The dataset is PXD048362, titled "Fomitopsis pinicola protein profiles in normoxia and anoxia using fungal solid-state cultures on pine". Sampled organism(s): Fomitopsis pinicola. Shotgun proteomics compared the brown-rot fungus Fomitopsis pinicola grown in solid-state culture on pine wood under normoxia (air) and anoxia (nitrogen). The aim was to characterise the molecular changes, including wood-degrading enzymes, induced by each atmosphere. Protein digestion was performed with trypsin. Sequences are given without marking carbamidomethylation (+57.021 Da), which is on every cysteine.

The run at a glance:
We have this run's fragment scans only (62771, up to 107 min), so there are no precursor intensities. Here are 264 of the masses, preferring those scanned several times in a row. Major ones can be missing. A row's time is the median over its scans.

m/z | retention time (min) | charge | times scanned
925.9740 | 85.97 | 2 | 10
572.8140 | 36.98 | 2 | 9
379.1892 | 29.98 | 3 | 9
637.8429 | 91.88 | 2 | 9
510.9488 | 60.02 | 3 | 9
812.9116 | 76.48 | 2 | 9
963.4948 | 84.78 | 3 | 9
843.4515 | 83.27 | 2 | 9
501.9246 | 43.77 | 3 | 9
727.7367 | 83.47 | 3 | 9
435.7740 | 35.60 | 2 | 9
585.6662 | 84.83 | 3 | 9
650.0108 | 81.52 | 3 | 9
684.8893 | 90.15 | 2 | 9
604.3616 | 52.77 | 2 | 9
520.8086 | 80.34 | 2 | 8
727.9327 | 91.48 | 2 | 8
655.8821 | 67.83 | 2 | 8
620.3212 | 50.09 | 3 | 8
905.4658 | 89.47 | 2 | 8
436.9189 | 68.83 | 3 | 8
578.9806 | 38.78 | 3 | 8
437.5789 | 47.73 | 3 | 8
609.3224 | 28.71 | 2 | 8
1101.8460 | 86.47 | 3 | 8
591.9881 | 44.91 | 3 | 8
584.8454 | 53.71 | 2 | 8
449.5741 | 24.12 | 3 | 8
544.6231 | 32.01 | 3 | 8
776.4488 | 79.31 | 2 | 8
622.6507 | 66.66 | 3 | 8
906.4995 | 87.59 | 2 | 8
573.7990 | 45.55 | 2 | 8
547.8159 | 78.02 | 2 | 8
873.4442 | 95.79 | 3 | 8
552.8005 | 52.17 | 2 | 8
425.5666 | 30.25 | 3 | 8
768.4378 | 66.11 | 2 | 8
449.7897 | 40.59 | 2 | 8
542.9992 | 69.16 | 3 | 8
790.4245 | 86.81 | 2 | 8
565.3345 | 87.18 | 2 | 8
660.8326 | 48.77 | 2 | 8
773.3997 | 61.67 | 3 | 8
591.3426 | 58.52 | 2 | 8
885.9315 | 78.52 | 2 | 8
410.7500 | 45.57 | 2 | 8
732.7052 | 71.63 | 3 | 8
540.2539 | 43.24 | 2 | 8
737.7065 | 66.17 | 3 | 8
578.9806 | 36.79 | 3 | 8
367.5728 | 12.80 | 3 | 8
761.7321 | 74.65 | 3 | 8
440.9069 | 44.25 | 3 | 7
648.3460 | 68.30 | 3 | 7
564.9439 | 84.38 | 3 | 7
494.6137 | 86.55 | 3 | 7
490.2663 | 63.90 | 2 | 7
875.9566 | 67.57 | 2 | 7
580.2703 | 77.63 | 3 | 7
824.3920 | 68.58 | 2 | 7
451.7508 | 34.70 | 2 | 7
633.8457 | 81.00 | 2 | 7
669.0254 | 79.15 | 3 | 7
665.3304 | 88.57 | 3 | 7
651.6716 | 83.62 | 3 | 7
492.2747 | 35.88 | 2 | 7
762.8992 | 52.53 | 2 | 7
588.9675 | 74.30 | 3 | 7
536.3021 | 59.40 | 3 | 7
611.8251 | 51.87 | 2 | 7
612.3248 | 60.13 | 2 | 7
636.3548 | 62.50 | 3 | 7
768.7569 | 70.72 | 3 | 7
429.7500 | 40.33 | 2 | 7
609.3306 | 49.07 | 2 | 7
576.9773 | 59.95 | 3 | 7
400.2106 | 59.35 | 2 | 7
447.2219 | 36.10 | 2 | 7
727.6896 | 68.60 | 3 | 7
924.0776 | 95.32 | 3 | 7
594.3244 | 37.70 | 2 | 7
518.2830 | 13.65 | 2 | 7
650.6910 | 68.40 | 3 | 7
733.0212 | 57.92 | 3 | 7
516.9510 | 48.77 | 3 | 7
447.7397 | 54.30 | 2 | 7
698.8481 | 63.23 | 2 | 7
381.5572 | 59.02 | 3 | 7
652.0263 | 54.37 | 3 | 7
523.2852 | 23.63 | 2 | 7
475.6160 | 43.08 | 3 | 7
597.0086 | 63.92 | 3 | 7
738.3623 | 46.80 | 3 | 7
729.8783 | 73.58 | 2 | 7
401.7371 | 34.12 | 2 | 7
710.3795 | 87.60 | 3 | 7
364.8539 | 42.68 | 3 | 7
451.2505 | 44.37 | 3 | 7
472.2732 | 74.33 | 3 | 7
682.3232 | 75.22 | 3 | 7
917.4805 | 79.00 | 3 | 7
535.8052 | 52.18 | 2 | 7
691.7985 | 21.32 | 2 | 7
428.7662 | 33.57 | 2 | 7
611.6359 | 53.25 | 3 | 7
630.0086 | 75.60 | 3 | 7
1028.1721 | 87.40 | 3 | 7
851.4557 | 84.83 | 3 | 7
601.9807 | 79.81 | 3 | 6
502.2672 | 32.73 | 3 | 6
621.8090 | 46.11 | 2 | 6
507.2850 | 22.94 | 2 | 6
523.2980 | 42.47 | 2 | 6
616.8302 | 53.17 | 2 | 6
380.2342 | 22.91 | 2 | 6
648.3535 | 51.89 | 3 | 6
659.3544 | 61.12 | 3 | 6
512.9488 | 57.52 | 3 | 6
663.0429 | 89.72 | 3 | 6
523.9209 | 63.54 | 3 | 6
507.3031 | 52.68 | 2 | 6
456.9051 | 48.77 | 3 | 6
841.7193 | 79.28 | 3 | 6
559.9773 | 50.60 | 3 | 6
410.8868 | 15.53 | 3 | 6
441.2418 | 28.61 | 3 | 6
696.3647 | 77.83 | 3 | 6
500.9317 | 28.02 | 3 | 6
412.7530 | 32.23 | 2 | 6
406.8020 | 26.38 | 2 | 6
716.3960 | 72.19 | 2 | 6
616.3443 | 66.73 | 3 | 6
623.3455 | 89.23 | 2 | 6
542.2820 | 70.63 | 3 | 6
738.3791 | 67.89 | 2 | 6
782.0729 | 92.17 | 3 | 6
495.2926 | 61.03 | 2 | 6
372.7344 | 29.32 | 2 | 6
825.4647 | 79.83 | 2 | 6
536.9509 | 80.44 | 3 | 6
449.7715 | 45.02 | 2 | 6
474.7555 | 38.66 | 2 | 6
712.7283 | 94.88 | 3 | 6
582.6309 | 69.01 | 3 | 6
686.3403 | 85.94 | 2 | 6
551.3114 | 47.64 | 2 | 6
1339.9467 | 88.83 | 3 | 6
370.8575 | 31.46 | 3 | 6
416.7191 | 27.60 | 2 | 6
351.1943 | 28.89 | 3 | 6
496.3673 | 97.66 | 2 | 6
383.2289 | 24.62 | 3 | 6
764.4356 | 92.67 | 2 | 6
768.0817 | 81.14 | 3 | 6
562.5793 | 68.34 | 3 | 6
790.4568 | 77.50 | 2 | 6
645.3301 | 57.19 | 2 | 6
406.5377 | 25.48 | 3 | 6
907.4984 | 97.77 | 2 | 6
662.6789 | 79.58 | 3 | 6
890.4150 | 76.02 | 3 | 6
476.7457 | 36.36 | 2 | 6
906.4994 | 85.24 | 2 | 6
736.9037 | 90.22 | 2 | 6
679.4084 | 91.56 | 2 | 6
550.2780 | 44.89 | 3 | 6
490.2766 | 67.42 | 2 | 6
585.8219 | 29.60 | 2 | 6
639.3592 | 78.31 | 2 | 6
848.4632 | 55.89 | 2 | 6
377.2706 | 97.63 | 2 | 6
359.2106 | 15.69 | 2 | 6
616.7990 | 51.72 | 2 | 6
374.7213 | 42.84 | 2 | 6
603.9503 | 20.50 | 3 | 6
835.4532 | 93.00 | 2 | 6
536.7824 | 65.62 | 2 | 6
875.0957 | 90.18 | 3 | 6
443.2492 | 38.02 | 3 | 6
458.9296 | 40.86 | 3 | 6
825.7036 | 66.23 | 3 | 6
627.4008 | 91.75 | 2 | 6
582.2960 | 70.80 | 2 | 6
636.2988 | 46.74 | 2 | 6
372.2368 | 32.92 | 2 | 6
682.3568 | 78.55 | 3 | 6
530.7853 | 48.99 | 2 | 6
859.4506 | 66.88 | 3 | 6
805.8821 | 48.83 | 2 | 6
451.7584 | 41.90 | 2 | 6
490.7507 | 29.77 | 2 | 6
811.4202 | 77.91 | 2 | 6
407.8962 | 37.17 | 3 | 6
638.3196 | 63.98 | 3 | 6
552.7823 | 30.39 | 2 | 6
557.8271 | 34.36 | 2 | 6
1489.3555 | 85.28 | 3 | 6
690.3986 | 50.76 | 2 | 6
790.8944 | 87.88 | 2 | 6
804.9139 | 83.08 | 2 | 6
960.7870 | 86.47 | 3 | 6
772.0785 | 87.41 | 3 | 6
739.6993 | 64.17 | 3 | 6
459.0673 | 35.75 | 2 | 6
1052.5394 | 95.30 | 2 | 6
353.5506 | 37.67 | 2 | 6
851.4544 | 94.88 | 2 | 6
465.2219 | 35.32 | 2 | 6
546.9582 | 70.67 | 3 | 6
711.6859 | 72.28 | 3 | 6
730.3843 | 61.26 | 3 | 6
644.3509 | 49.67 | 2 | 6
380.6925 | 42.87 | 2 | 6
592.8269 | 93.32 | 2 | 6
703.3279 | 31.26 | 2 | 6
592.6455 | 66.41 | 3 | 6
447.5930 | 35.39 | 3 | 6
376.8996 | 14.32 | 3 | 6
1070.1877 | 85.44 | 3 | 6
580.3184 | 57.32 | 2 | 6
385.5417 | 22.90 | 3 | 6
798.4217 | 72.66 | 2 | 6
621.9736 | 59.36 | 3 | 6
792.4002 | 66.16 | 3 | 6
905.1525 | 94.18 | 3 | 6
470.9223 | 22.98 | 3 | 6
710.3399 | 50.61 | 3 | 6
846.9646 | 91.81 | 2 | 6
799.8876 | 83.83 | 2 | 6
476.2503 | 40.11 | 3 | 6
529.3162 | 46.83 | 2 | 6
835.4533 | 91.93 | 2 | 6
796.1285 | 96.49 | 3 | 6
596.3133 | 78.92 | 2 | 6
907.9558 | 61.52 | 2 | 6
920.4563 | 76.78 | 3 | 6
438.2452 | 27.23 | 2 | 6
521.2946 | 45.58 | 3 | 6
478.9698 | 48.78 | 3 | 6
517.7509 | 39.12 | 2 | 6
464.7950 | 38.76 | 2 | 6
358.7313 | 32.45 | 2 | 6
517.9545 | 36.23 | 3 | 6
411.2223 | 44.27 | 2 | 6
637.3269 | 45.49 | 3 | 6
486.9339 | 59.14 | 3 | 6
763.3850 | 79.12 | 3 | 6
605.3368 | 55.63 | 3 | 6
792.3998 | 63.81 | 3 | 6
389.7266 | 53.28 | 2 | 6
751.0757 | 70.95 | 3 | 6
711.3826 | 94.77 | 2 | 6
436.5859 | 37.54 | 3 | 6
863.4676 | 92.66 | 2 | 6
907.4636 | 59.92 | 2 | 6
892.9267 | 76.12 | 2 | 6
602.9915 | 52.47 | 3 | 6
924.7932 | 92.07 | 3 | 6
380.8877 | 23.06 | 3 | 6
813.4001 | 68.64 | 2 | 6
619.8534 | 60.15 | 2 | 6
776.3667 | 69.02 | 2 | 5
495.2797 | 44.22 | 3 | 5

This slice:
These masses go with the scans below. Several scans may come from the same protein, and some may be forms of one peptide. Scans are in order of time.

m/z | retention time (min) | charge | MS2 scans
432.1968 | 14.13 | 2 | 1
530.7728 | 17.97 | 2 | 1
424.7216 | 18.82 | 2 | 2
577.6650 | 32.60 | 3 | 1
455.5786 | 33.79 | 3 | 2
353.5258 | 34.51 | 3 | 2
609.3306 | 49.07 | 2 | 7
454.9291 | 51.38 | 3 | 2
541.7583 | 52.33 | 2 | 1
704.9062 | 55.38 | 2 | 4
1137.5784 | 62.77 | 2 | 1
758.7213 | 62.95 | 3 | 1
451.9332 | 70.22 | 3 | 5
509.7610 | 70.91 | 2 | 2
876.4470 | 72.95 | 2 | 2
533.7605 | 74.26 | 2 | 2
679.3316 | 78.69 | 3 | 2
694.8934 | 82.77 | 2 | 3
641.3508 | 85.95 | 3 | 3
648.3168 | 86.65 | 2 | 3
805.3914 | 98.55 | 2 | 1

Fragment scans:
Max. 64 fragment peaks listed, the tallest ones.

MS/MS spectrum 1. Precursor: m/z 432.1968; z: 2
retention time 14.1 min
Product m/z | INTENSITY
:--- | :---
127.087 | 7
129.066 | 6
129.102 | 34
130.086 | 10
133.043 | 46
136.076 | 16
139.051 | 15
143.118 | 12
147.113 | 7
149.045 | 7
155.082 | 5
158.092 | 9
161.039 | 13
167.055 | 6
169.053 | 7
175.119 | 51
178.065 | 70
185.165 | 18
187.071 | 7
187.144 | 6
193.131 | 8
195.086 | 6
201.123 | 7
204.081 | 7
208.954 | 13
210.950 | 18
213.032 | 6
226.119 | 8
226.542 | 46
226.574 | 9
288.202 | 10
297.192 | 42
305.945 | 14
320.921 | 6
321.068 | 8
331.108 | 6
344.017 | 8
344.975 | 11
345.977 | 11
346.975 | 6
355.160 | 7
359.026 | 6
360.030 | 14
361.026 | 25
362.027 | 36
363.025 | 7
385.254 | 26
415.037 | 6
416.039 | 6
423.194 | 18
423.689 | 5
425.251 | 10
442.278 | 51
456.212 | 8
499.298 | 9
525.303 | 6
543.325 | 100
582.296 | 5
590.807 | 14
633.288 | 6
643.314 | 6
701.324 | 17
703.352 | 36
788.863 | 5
First choice: CCTGPIR
Confidence: confident
Identified fragments: a(1) 133.04, y(1)-NH3 158.09, y(1) 175.12, y(2) 288.20, b(2) 321.07, y(3) 385.25, parent-H2O++ 423.19, parent-NH3++ 423.69, y(4)-NH3 425.25, y(4) 442.28, y(5) 543.33, y(6) 703.35

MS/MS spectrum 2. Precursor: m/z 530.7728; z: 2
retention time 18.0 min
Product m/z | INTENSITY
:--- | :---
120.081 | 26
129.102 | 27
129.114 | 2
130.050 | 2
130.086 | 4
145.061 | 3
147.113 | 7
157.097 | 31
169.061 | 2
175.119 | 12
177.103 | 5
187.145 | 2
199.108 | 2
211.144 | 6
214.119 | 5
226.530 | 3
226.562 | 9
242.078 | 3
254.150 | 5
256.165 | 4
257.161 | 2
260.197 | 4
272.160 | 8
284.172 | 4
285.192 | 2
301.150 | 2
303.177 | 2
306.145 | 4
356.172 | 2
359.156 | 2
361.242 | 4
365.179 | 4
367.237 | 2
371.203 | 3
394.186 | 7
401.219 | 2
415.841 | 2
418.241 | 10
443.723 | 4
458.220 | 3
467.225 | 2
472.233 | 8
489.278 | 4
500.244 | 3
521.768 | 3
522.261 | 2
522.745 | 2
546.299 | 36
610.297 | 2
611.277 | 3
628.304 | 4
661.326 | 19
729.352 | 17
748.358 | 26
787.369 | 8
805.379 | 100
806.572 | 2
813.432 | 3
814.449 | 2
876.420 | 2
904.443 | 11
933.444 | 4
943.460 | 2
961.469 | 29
First choice: VGVGSDGAGSVR
Confidence: confident
Identified fragments: a(2) 129.10, immonium R 129.11, internal GS 145.06, b(2) 157.10, y(1) 175.12, internal GVG 214.12, b(3) 256.17, y(2)-NH3 257.16, internal GVGS 301.15, internal VGSD 359.16, y(9)-H2O++ 394.19, y(4)-NH3 401.22, y(4) 418.24, y(10)-H2O++ 443.72, y(11)-H2O++ 472.23, y(5) 489.28, parent-H2O++ 521.77, parent-NH3++ 522.26, y(6) 546.30, y(7) 661.33, y(8) 748.36, y(9) 805.38, y(10) 904.44, y(11)-H2O 943.46, y(11) 961.47

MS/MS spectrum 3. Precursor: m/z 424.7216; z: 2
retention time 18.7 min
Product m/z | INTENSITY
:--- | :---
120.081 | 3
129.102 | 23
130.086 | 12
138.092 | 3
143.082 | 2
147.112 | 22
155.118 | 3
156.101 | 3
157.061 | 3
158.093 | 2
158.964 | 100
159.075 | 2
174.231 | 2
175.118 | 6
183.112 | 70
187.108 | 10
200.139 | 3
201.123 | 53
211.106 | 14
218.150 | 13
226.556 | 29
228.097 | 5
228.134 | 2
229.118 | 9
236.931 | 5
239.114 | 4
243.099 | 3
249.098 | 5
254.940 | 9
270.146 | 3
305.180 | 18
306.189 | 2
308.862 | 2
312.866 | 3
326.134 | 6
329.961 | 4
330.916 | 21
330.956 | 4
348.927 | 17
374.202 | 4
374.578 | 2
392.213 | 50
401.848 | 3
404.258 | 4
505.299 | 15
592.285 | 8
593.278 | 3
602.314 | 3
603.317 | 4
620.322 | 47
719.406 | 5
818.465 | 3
First choice: EVDLSSAK
Confidence: confident
Identified fragments: y(1)-H2O 129.10, y(1)-NH3 130.09, y(1) 147.11, internal SA 159.08, y(2)-H2O 200.14, a(2) 201.12, b(2)-H2O 211.11, y(2) 218.15, b(2) 229.12, y(3) 305.18, b(3)-H2O 326.13, y(4)-H2O 374.20, y(4) 392.21, y(5) 505.30, y(6)-H2O 602.31, y(6) 620.32

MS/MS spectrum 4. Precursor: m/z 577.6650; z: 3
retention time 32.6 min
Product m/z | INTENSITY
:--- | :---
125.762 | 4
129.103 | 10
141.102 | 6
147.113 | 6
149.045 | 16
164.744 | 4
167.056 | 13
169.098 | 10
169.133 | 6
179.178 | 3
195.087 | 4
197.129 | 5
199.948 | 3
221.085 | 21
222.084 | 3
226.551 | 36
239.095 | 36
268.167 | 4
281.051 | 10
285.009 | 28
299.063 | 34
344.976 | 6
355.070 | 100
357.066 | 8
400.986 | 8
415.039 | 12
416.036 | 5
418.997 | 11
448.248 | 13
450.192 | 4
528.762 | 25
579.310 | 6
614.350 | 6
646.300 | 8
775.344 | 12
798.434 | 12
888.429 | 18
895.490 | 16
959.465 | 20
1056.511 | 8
First choice: GHKVVTITPPSPAEGLK
Confidence: probable
Identified fragments: y(1)-H2O 129.10, y(1) 147.11, b(2) 195.09, y(9)++ 448.25, y(6) 614.35, y(8) 798.43, y(9) 895.49
Apparently also in the isolation window: VPAIENEPMR/2 at m/z 578.30, with b(2) 197.13, b(3) 268.17, y(5) 646.30, y(6) 775.34, y(7) 888.43, y(8) 959.47, y(9) 1056.51

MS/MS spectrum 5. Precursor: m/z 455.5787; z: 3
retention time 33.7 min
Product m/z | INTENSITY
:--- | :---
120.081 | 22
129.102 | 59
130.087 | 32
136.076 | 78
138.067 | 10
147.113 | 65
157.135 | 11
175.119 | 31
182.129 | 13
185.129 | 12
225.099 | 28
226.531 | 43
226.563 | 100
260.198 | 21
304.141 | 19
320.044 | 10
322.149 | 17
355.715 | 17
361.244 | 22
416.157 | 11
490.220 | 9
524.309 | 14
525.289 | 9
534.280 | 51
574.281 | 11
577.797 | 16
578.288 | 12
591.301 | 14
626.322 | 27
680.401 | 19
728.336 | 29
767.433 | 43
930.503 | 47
First choice: LPSHYSGVYTIK
Confidence: confident
Identified fragments: y(1)-H2O 129.10, y(1)-NH3 130.09, immonium Y 136.08, y(1) 147.11, internal SH 225.10, y(2) 260.20, internal PSH-H2O 304.14, internal PSH 322.15, y(3) 361.24, y(4) 524.31, y(9)++ 534.28, y(10)++ 577.80, y(11)++ 626.32, y(6) 680.40, y(7) 767.43, y(8) 930.50

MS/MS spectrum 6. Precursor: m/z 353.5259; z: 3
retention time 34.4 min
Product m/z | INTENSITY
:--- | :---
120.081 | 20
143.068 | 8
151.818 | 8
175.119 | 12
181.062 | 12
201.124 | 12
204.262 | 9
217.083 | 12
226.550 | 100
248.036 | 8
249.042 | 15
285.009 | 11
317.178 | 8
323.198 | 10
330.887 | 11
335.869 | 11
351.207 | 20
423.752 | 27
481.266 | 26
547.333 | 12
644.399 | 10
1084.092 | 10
First choice: DELGPFKPR
Confidence: confident
Identified fragments: immonium F 120.08, y(1) 175.12, a(2) 217.08, y(6)++ 351.21, y(4) 547.33, y(5) 644.40

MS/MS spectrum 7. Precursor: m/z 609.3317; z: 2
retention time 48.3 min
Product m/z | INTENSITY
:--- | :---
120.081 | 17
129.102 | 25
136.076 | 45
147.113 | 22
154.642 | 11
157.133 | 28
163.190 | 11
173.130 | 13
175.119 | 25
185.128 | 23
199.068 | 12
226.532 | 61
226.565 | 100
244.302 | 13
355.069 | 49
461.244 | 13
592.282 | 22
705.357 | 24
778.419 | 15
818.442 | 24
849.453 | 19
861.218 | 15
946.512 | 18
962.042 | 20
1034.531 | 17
First choice: LASQLLMADGAK
Confidence: probable
Also possible: IASQLLMADGAK [unlikely]
Leucine and isoleucine cannot be told apart here.
Identified fragments for the leading candidate: y(1)-H2O 129.10, y(1) 147.11, a(2) 157.13, b(2) 185.13, y(5) 461.24, y(6) 592.28, y(7) 705.36, y(8) 818.44, y(9) 946.51

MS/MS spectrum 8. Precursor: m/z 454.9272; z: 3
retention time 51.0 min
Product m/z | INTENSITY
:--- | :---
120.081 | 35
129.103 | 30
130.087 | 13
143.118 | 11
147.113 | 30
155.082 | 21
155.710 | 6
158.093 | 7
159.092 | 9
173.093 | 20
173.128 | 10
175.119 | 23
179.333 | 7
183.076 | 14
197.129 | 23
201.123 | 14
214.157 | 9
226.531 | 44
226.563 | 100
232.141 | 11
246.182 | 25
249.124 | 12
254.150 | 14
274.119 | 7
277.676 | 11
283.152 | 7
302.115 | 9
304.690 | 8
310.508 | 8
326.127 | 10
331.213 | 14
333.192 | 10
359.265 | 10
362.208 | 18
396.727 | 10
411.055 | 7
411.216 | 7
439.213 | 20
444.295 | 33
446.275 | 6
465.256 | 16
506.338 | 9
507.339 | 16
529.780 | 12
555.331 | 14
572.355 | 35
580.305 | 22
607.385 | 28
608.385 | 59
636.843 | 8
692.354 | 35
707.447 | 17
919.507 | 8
First choice: MHGLPVGVQIVGR
Confidence: confident
Identified fragments: y(1)-NH3 158.09, y(1) 175.12, y(2) 232.14, internal PVG 254.15, b(3) 326.13, y(3) 331.21, a(4) 411.22, b(4) 439.21, y(4) 444.30, y(5)-NH3 555.33, y(5) 572.36, b(7) 692.35

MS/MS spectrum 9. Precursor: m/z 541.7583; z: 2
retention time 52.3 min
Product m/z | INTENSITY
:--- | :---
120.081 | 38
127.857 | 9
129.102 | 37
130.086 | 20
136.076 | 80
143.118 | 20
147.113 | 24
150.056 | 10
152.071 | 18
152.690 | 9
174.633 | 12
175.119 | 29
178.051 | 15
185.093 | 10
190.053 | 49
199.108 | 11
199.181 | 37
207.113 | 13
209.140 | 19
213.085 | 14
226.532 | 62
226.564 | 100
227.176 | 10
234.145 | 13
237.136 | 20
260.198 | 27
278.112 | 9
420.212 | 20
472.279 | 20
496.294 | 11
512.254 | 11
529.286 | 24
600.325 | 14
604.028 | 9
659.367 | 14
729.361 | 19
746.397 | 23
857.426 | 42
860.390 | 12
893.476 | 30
First choice: (ac)-M(ox)FSYLAHR
Confidence: confident
Identified fragments: immonium F 120.08, immonium Y 136.08, y(1) 175.12, b(1) 190.05, y(4) 496.29, y(5) 659.37, y(6)-NH3 729.36, y(6) 746.40, y(7) 893.48

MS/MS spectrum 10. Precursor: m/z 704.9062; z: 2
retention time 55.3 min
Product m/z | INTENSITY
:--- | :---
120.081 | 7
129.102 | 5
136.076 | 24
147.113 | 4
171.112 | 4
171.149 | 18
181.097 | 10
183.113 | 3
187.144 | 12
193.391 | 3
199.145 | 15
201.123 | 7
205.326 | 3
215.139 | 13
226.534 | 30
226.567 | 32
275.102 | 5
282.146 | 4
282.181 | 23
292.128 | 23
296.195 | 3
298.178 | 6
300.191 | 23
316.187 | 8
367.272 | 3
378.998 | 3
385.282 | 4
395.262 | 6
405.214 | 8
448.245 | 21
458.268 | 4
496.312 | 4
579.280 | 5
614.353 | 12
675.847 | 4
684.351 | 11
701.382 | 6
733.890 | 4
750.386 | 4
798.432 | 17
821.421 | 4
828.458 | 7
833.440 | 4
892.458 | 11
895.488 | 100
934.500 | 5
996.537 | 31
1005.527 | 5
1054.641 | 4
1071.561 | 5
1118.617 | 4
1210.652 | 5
Compared with scan 4, the neutral mass is about 322.18 Da lighter. Recurring here: scan 4's y(1), y(6), y(8), y(9) and y(9)++.
First choice: VVTITPPSPAEGLK
Confidence: confident
Identified fragments: y(1)-H2O 129.10, y(1) 147.11, internal GL 171.11, a(2) 171.15, internal VT-H2O 183.11, internal TI-CO 187.14, b(2) 199.15, internal VT 201.12, internal TI 215.14, internal PPS 282.15, b(3)-H2O 282.18, internal TIT-H2O 298.18, b(3) 300.19, internal TIT 316.19, b(4)-H2O 395.26, y(9)++ 448.25, b(5)-H2O 496.31, internal PPSPAE 579.28, y(6) 614.35, y(7)-NH3 684.35, y(7) 701.38, y(8) 798.43, y(9) 895.49, y(10) 996.54, y(12) 1210.65
Apparently also in the isolation window: YQLIAATM(ox)LGQGK/2 at m/z 705.38, with b(2) 292.13, b(3) 405.21, y(8) 821.42, y(9) 892.46, y(11) 1118.62

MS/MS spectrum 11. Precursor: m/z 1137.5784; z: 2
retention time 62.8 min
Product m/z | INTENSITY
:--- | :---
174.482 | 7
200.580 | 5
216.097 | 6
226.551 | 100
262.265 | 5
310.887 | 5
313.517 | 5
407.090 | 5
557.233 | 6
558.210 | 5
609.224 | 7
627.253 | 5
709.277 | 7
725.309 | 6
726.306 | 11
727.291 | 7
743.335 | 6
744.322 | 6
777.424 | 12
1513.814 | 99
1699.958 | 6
First choice: SGNTNTSVPGQQGVAVSFSPIAR
Confidence: possible
Identified fragments: internal NT 216.10, b(6)-H2O 557.23, b(6)-NH3 558.21, b(8)-H2O 743.34, b(8)-NH3 744.32, y(7) 777.42, y(15) 1513.81

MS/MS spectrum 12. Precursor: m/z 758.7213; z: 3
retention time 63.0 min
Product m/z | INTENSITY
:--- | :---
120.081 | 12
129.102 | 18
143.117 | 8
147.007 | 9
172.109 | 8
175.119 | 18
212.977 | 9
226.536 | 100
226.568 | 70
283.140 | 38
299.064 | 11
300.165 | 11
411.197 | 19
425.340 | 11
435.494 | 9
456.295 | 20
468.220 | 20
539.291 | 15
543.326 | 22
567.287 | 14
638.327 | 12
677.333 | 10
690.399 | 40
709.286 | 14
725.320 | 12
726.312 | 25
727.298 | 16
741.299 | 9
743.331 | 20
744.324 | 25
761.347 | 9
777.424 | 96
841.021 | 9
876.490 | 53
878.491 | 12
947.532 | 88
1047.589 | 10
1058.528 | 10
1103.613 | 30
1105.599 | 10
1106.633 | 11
First choice: SGNTNTSVPGQQGVAVSFSPIAR
Confidence: probable
Identified fragments: immonium F 120.08, y(1) 175.12, internal PGQ 283.14, internal PGQQ 411.20, y(4) 456.30, internal PGQQG 468.22, y(5) 543.33, internal PGQQGV 567.29, y(6) 690.40, b(8)-H2O 743.33, b(8)-NH3 744.32, b(8) 761.35, y(7) 777.42, y(8) 876.49, y(9) 947.53, y(11) 1103.61

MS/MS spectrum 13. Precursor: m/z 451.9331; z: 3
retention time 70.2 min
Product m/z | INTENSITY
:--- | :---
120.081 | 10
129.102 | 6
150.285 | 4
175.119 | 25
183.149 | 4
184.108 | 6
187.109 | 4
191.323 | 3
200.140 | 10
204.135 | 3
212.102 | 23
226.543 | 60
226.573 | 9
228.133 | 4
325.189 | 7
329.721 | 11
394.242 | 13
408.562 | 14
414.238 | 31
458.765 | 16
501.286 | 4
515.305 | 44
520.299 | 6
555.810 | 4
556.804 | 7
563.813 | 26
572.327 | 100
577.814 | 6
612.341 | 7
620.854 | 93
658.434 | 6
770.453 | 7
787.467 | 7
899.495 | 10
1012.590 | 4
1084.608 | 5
First choice: unidentified

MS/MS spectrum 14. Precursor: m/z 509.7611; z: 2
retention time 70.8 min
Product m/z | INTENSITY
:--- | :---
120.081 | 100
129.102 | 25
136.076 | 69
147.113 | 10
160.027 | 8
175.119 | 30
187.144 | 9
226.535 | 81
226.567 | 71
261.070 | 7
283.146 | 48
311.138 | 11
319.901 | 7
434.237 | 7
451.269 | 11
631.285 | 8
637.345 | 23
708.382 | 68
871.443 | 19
First choice: FYAWYLR
Confidence: confident
Identified fragments: immonium F 120.08, immonium Y 136.08, y(1) 175.12, a(2) 283.15, b(2) 311.14, y(3)-NH3 434.24, y(3) 451.27, y(4) 637.35, y(5) 708.38, y(6) 871.44

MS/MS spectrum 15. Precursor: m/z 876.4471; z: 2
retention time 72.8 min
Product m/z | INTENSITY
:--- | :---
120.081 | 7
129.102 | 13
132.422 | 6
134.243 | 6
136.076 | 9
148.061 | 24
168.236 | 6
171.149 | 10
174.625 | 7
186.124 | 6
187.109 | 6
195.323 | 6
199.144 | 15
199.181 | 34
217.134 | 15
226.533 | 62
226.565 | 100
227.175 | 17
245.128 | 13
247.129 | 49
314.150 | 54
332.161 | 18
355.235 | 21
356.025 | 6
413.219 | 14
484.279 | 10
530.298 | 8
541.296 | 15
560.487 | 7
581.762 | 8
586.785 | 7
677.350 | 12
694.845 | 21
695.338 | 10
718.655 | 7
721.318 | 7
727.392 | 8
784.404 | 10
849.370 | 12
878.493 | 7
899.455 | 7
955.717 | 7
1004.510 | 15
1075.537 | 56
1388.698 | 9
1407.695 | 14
First choice: LLQEDGKGYAPFSVVE
Confidence: probable
Identified fragments: immonium F 120.08, immonium Y 136.08, y(1) 148.06, a(2) 199.18, b(2) 227.18, y(2) 247.13, internal YAP 332.16, b(3) 355.24, b(4) 484.28, internal PFSVV 530.30, y(6) 677.35, b(13)-H2O++ 694.85, b(13)-NH3++ 695.34, b(9) 1004.51, b(10) 1075.54, b(13)-H2O 1388.70

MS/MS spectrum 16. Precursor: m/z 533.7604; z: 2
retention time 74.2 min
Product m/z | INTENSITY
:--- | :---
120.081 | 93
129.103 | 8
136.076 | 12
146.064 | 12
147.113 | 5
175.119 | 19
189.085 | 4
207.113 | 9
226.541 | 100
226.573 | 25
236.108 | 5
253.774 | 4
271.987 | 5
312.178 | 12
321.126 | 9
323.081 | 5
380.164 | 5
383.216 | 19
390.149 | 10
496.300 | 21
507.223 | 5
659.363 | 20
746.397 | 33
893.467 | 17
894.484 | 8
Against scan 9, this peptide measures about 16.00 Da lighter. The peaks in common include scan 9's y(1), y(4), y(5), y(6) and y(7).
First choice: (ac)-MFSYLAHR
Confidence: confident
Identified fragments: immonium F 120.08, immonium Y 136.08, a(1) 146.06, y(1) 175.12, y(2) 312.18, b(2) 321.13, a(3) 380.16, y(3) 383.22, b(3)-H2O 390.15, y(4) 496.30, y(5) 659.36, y(6) 746.40, y(7) 893.47

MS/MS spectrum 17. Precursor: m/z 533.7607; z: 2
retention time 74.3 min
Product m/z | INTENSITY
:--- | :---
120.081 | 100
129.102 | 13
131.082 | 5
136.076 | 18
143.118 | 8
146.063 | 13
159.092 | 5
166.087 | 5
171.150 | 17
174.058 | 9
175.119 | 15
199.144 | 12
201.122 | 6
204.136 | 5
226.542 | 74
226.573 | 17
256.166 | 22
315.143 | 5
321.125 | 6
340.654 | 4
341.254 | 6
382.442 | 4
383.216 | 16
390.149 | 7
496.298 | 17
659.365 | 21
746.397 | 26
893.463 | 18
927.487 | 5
Same precursor as scan 16 and at about the same time. Shared peaks include that scan's b(2), y(1), y(3), y(4), y(5), y(6) and y(7).
First choice: (ac)-MFSYLAHR
Confidence: confident
Identified fragments: immonium F 120.08, immonium Y 136.08, a(1) 146.06, b(1) 174.06, y(1) 175.12, b(2) 321.13, y(3) 383.22, b(3)-H2O 390.15, y(4) 496.30, y(5) 659.37, y(6) 746.40, y(7) 893.46

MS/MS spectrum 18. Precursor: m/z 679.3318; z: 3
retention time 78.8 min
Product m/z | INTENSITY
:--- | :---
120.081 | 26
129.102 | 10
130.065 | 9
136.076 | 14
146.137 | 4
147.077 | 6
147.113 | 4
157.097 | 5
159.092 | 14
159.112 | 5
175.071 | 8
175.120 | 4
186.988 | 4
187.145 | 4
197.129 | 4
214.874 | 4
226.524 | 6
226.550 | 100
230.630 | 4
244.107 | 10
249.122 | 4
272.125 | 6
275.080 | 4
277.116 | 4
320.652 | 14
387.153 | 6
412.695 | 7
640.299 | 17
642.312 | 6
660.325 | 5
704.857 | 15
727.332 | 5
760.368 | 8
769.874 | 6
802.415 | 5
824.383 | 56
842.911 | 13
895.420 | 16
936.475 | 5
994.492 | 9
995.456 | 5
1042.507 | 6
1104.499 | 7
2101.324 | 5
First choice: WGILWDDGVVAPSPACHR
Confidence: probable
Identified fragments: immonium W 159.09, y(1) 175.12, b(2) 244.11, y(4)++ 272.13, y(5)++ 320.65, internal DDGV 387.15, y(7)++ 412.70, y(5) 640.30, y(6) 727.33, y(7) 824.38, y(8) 895.42, y(9) 994.49, b(9) 1042.51

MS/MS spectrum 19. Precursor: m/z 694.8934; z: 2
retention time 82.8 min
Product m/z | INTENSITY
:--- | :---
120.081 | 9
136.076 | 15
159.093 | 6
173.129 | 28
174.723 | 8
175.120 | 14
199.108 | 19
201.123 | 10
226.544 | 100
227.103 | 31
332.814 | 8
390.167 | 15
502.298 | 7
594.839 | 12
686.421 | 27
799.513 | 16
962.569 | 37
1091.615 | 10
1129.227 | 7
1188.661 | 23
First choice: TVPEYLALVVER
Confidence: confident
Identified fragments: immonium Y 136.08, a(2) 173.13, y(1) 175.12, internal PE-CO 199.11, b(2) 201.12, internal PE 227.10, internal PEY 390.17, y(4) 502.30, y(10)++ 594.84, y(6) 686.42, y(7) 799.51, y(8) 962.57, y(9) 1091.62, y(10) 1188.66

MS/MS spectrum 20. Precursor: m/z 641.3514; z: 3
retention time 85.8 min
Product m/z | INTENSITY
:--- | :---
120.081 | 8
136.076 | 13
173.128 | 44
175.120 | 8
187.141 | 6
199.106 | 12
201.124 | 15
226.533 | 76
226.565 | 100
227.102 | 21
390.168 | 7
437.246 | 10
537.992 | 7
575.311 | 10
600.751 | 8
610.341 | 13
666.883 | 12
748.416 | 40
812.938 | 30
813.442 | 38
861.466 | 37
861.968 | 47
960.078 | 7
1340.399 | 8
Relative to scan 19, the neutral mass is about 533.26 Da heavier. Shared peaks include that scan's b(2) and y(1). Moved by the same mass, divided by the ion's charge: scan 19's y(10)++ to 861.47 (y(14)++ here).
First choice: TVPEYLALVVERDVYR
Confidence: probable
Identified fragments: immonium Y 136.08, a(2) 173.13, y(1) 175.12, b(2) 201.12, internal PEY 390.17, y(3) 437.25, y(10)++ 610.34, y(11)++ 666.88, y(12)++ 748.42, y(13)++ 812.94, y(13)++ iso1 813.44, y(14)++ 861.47, y(14)++ iso1 861.97

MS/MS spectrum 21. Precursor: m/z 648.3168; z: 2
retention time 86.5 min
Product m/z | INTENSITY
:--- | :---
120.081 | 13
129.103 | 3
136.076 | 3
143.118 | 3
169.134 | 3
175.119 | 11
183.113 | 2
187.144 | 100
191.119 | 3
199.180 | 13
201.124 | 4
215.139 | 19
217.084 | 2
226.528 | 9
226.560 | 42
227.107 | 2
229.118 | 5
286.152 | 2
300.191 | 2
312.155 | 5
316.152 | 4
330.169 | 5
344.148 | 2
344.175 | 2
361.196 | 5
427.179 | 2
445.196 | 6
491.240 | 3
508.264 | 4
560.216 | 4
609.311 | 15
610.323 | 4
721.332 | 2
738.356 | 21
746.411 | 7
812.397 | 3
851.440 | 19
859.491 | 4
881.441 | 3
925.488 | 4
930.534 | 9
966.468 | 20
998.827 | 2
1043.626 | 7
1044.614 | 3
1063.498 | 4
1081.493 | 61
First choice: TLDDLETFWR
Confidence: confident
Identified fragments: immonium F 120.08, y(1) 175.12, a(2) 187.14, internal LD-CO 201.12, b(2) 215.14, internal LD 229.12, b(3)-H2O 312.16, b(3) 330.17, internal LDD 344.15, y(2)-NH3 344.18, y(2) 361.20, b(4)-H2O 427.18, b(4) 445.20, y(3)-NH3 491.24, y(3) 508.26, y(4) 609.31, y(5)-NH3 721.33, y(5) 738.36, y(6) 851.44, y(7) 966.47, y(8) 1081.49

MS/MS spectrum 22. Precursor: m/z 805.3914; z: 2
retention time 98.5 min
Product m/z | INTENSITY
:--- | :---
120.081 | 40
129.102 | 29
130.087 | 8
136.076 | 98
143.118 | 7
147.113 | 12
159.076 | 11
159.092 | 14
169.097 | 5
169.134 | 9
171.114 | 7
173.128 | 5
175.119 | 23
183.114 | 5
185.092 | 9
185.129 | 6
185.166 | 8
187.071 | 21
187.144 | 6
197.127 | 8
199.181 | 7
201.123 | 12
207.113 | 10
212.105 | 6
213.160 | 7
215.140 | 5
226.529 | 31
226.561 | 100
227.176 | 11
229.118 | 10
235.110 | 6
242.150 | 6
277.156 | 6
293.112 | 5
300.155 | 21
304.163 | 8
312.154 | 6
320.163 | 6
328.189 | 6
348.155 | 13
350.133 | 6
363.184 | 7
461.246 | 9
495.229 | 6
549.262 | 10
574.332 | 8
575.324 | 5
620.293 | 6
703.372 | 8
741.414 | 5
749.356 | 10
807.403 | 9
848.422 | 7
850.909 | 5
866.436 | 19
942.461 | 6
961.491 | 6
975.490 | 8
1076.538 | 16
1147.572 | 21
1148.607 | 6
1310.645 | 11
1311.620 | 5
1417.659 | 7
First choice: DALYADLVEAWSEK
Confidence: confident
Identified fragments: y(1)-H2O 129.10, y(1)-NH3 130.09, immonium Y 136.08, y(1) 147.11, a(2) 159.08, immonium W 159.09, b(2) 187.07, b(3) 300.16, internal DLV 328.19, internal YAD 350.13, y(3) 363.18, y(4) 549.26, y(5) 620.29, y(6) 749.36, y(7) 848.42, y(8) 961.49, y(9) 1076.54, y(10) 1147.57, y(11) 1310.65

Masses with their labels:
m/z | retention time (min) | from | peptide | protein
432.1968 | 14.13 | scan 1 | CCTGPIR | amidase (S8F3P8)
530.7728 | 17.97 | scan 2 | VGVGSDGAGSVR | amidase (S8F3P8)
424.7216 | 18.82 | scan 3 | EVDLSSAK | amidase (S8F3P8)
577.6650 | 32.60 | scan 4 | GHKVVTITPPSPAEGLK | amidase (S8F3P8)
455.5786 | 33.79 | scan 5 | LPSHYSGVYTIK | amidase (S8F3P8)
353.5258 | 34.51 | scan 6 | DELGPFKPR | amidase (S8F3P8)
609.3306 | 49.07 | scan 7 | LASQLLMADGAK | amidase (S8F3P8)
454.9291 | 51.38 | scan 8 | MHGLPVGVQIVGR | amidase (S8F3P8)
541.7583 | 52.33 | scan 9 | (ac)-M(ox)FSYLAHR | amidase (S8F3P8)
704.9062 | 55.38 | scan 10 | VVTITPPSPAEGLK | amidase (S8F3P8)
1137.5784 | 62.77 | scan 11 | SGNTNTSVPGQQGVAVSFSPIAR (uncertain) | amidase (S8F3P8), if the peptide is right
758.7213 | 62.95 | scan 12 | SGNTNTSVPGQQGVAVSFSPIAR | amidase (S8F3P8)
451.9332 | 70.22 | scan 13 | unassigned | -
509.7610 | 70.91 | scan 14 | FYAWYLR | amidase (S8F3P8)
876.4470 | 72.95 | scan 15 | LLQEDGKGYAPFSVVE | amidase (S8F3P8)
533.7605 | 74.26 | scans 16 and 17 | (ac)-MFSYLAHR | amidase (S8F3P8)
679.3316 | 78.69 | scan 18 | WGILWDDGVVAPSPACHR | amidase (S8F3P8)
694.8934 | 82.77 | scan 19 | TVPEYLALVVER | amidase (S8F3P8)
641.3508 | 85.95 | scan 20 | TVPEYLALVVERDVYR | amidase (S8F3P8)
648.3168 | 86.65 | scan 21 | TLDDLETFWR | amidase (S8F3P8)
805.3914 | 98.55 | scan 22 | DALYADLVEAWSEK | amidase (S8F3P8)

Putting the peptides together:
- Scans 1, 2, 3, 4, 5, 6, 7, 8, 9, 10, 12, 14, 15, 16, 17, 18, 19, 20, 21 and 22: 18 peptides of amidase (FOMPIDRAFT_1135903, S8F3P8, Fomitopsis schrenkii). These scans cover residues 1-8, 198-221, 230-262, 283-290, 294-311, 324-359, 384-390, 395-424, 487-495, 511-523 and 540-555 of its 555 residues. Scan 11 may belong here too.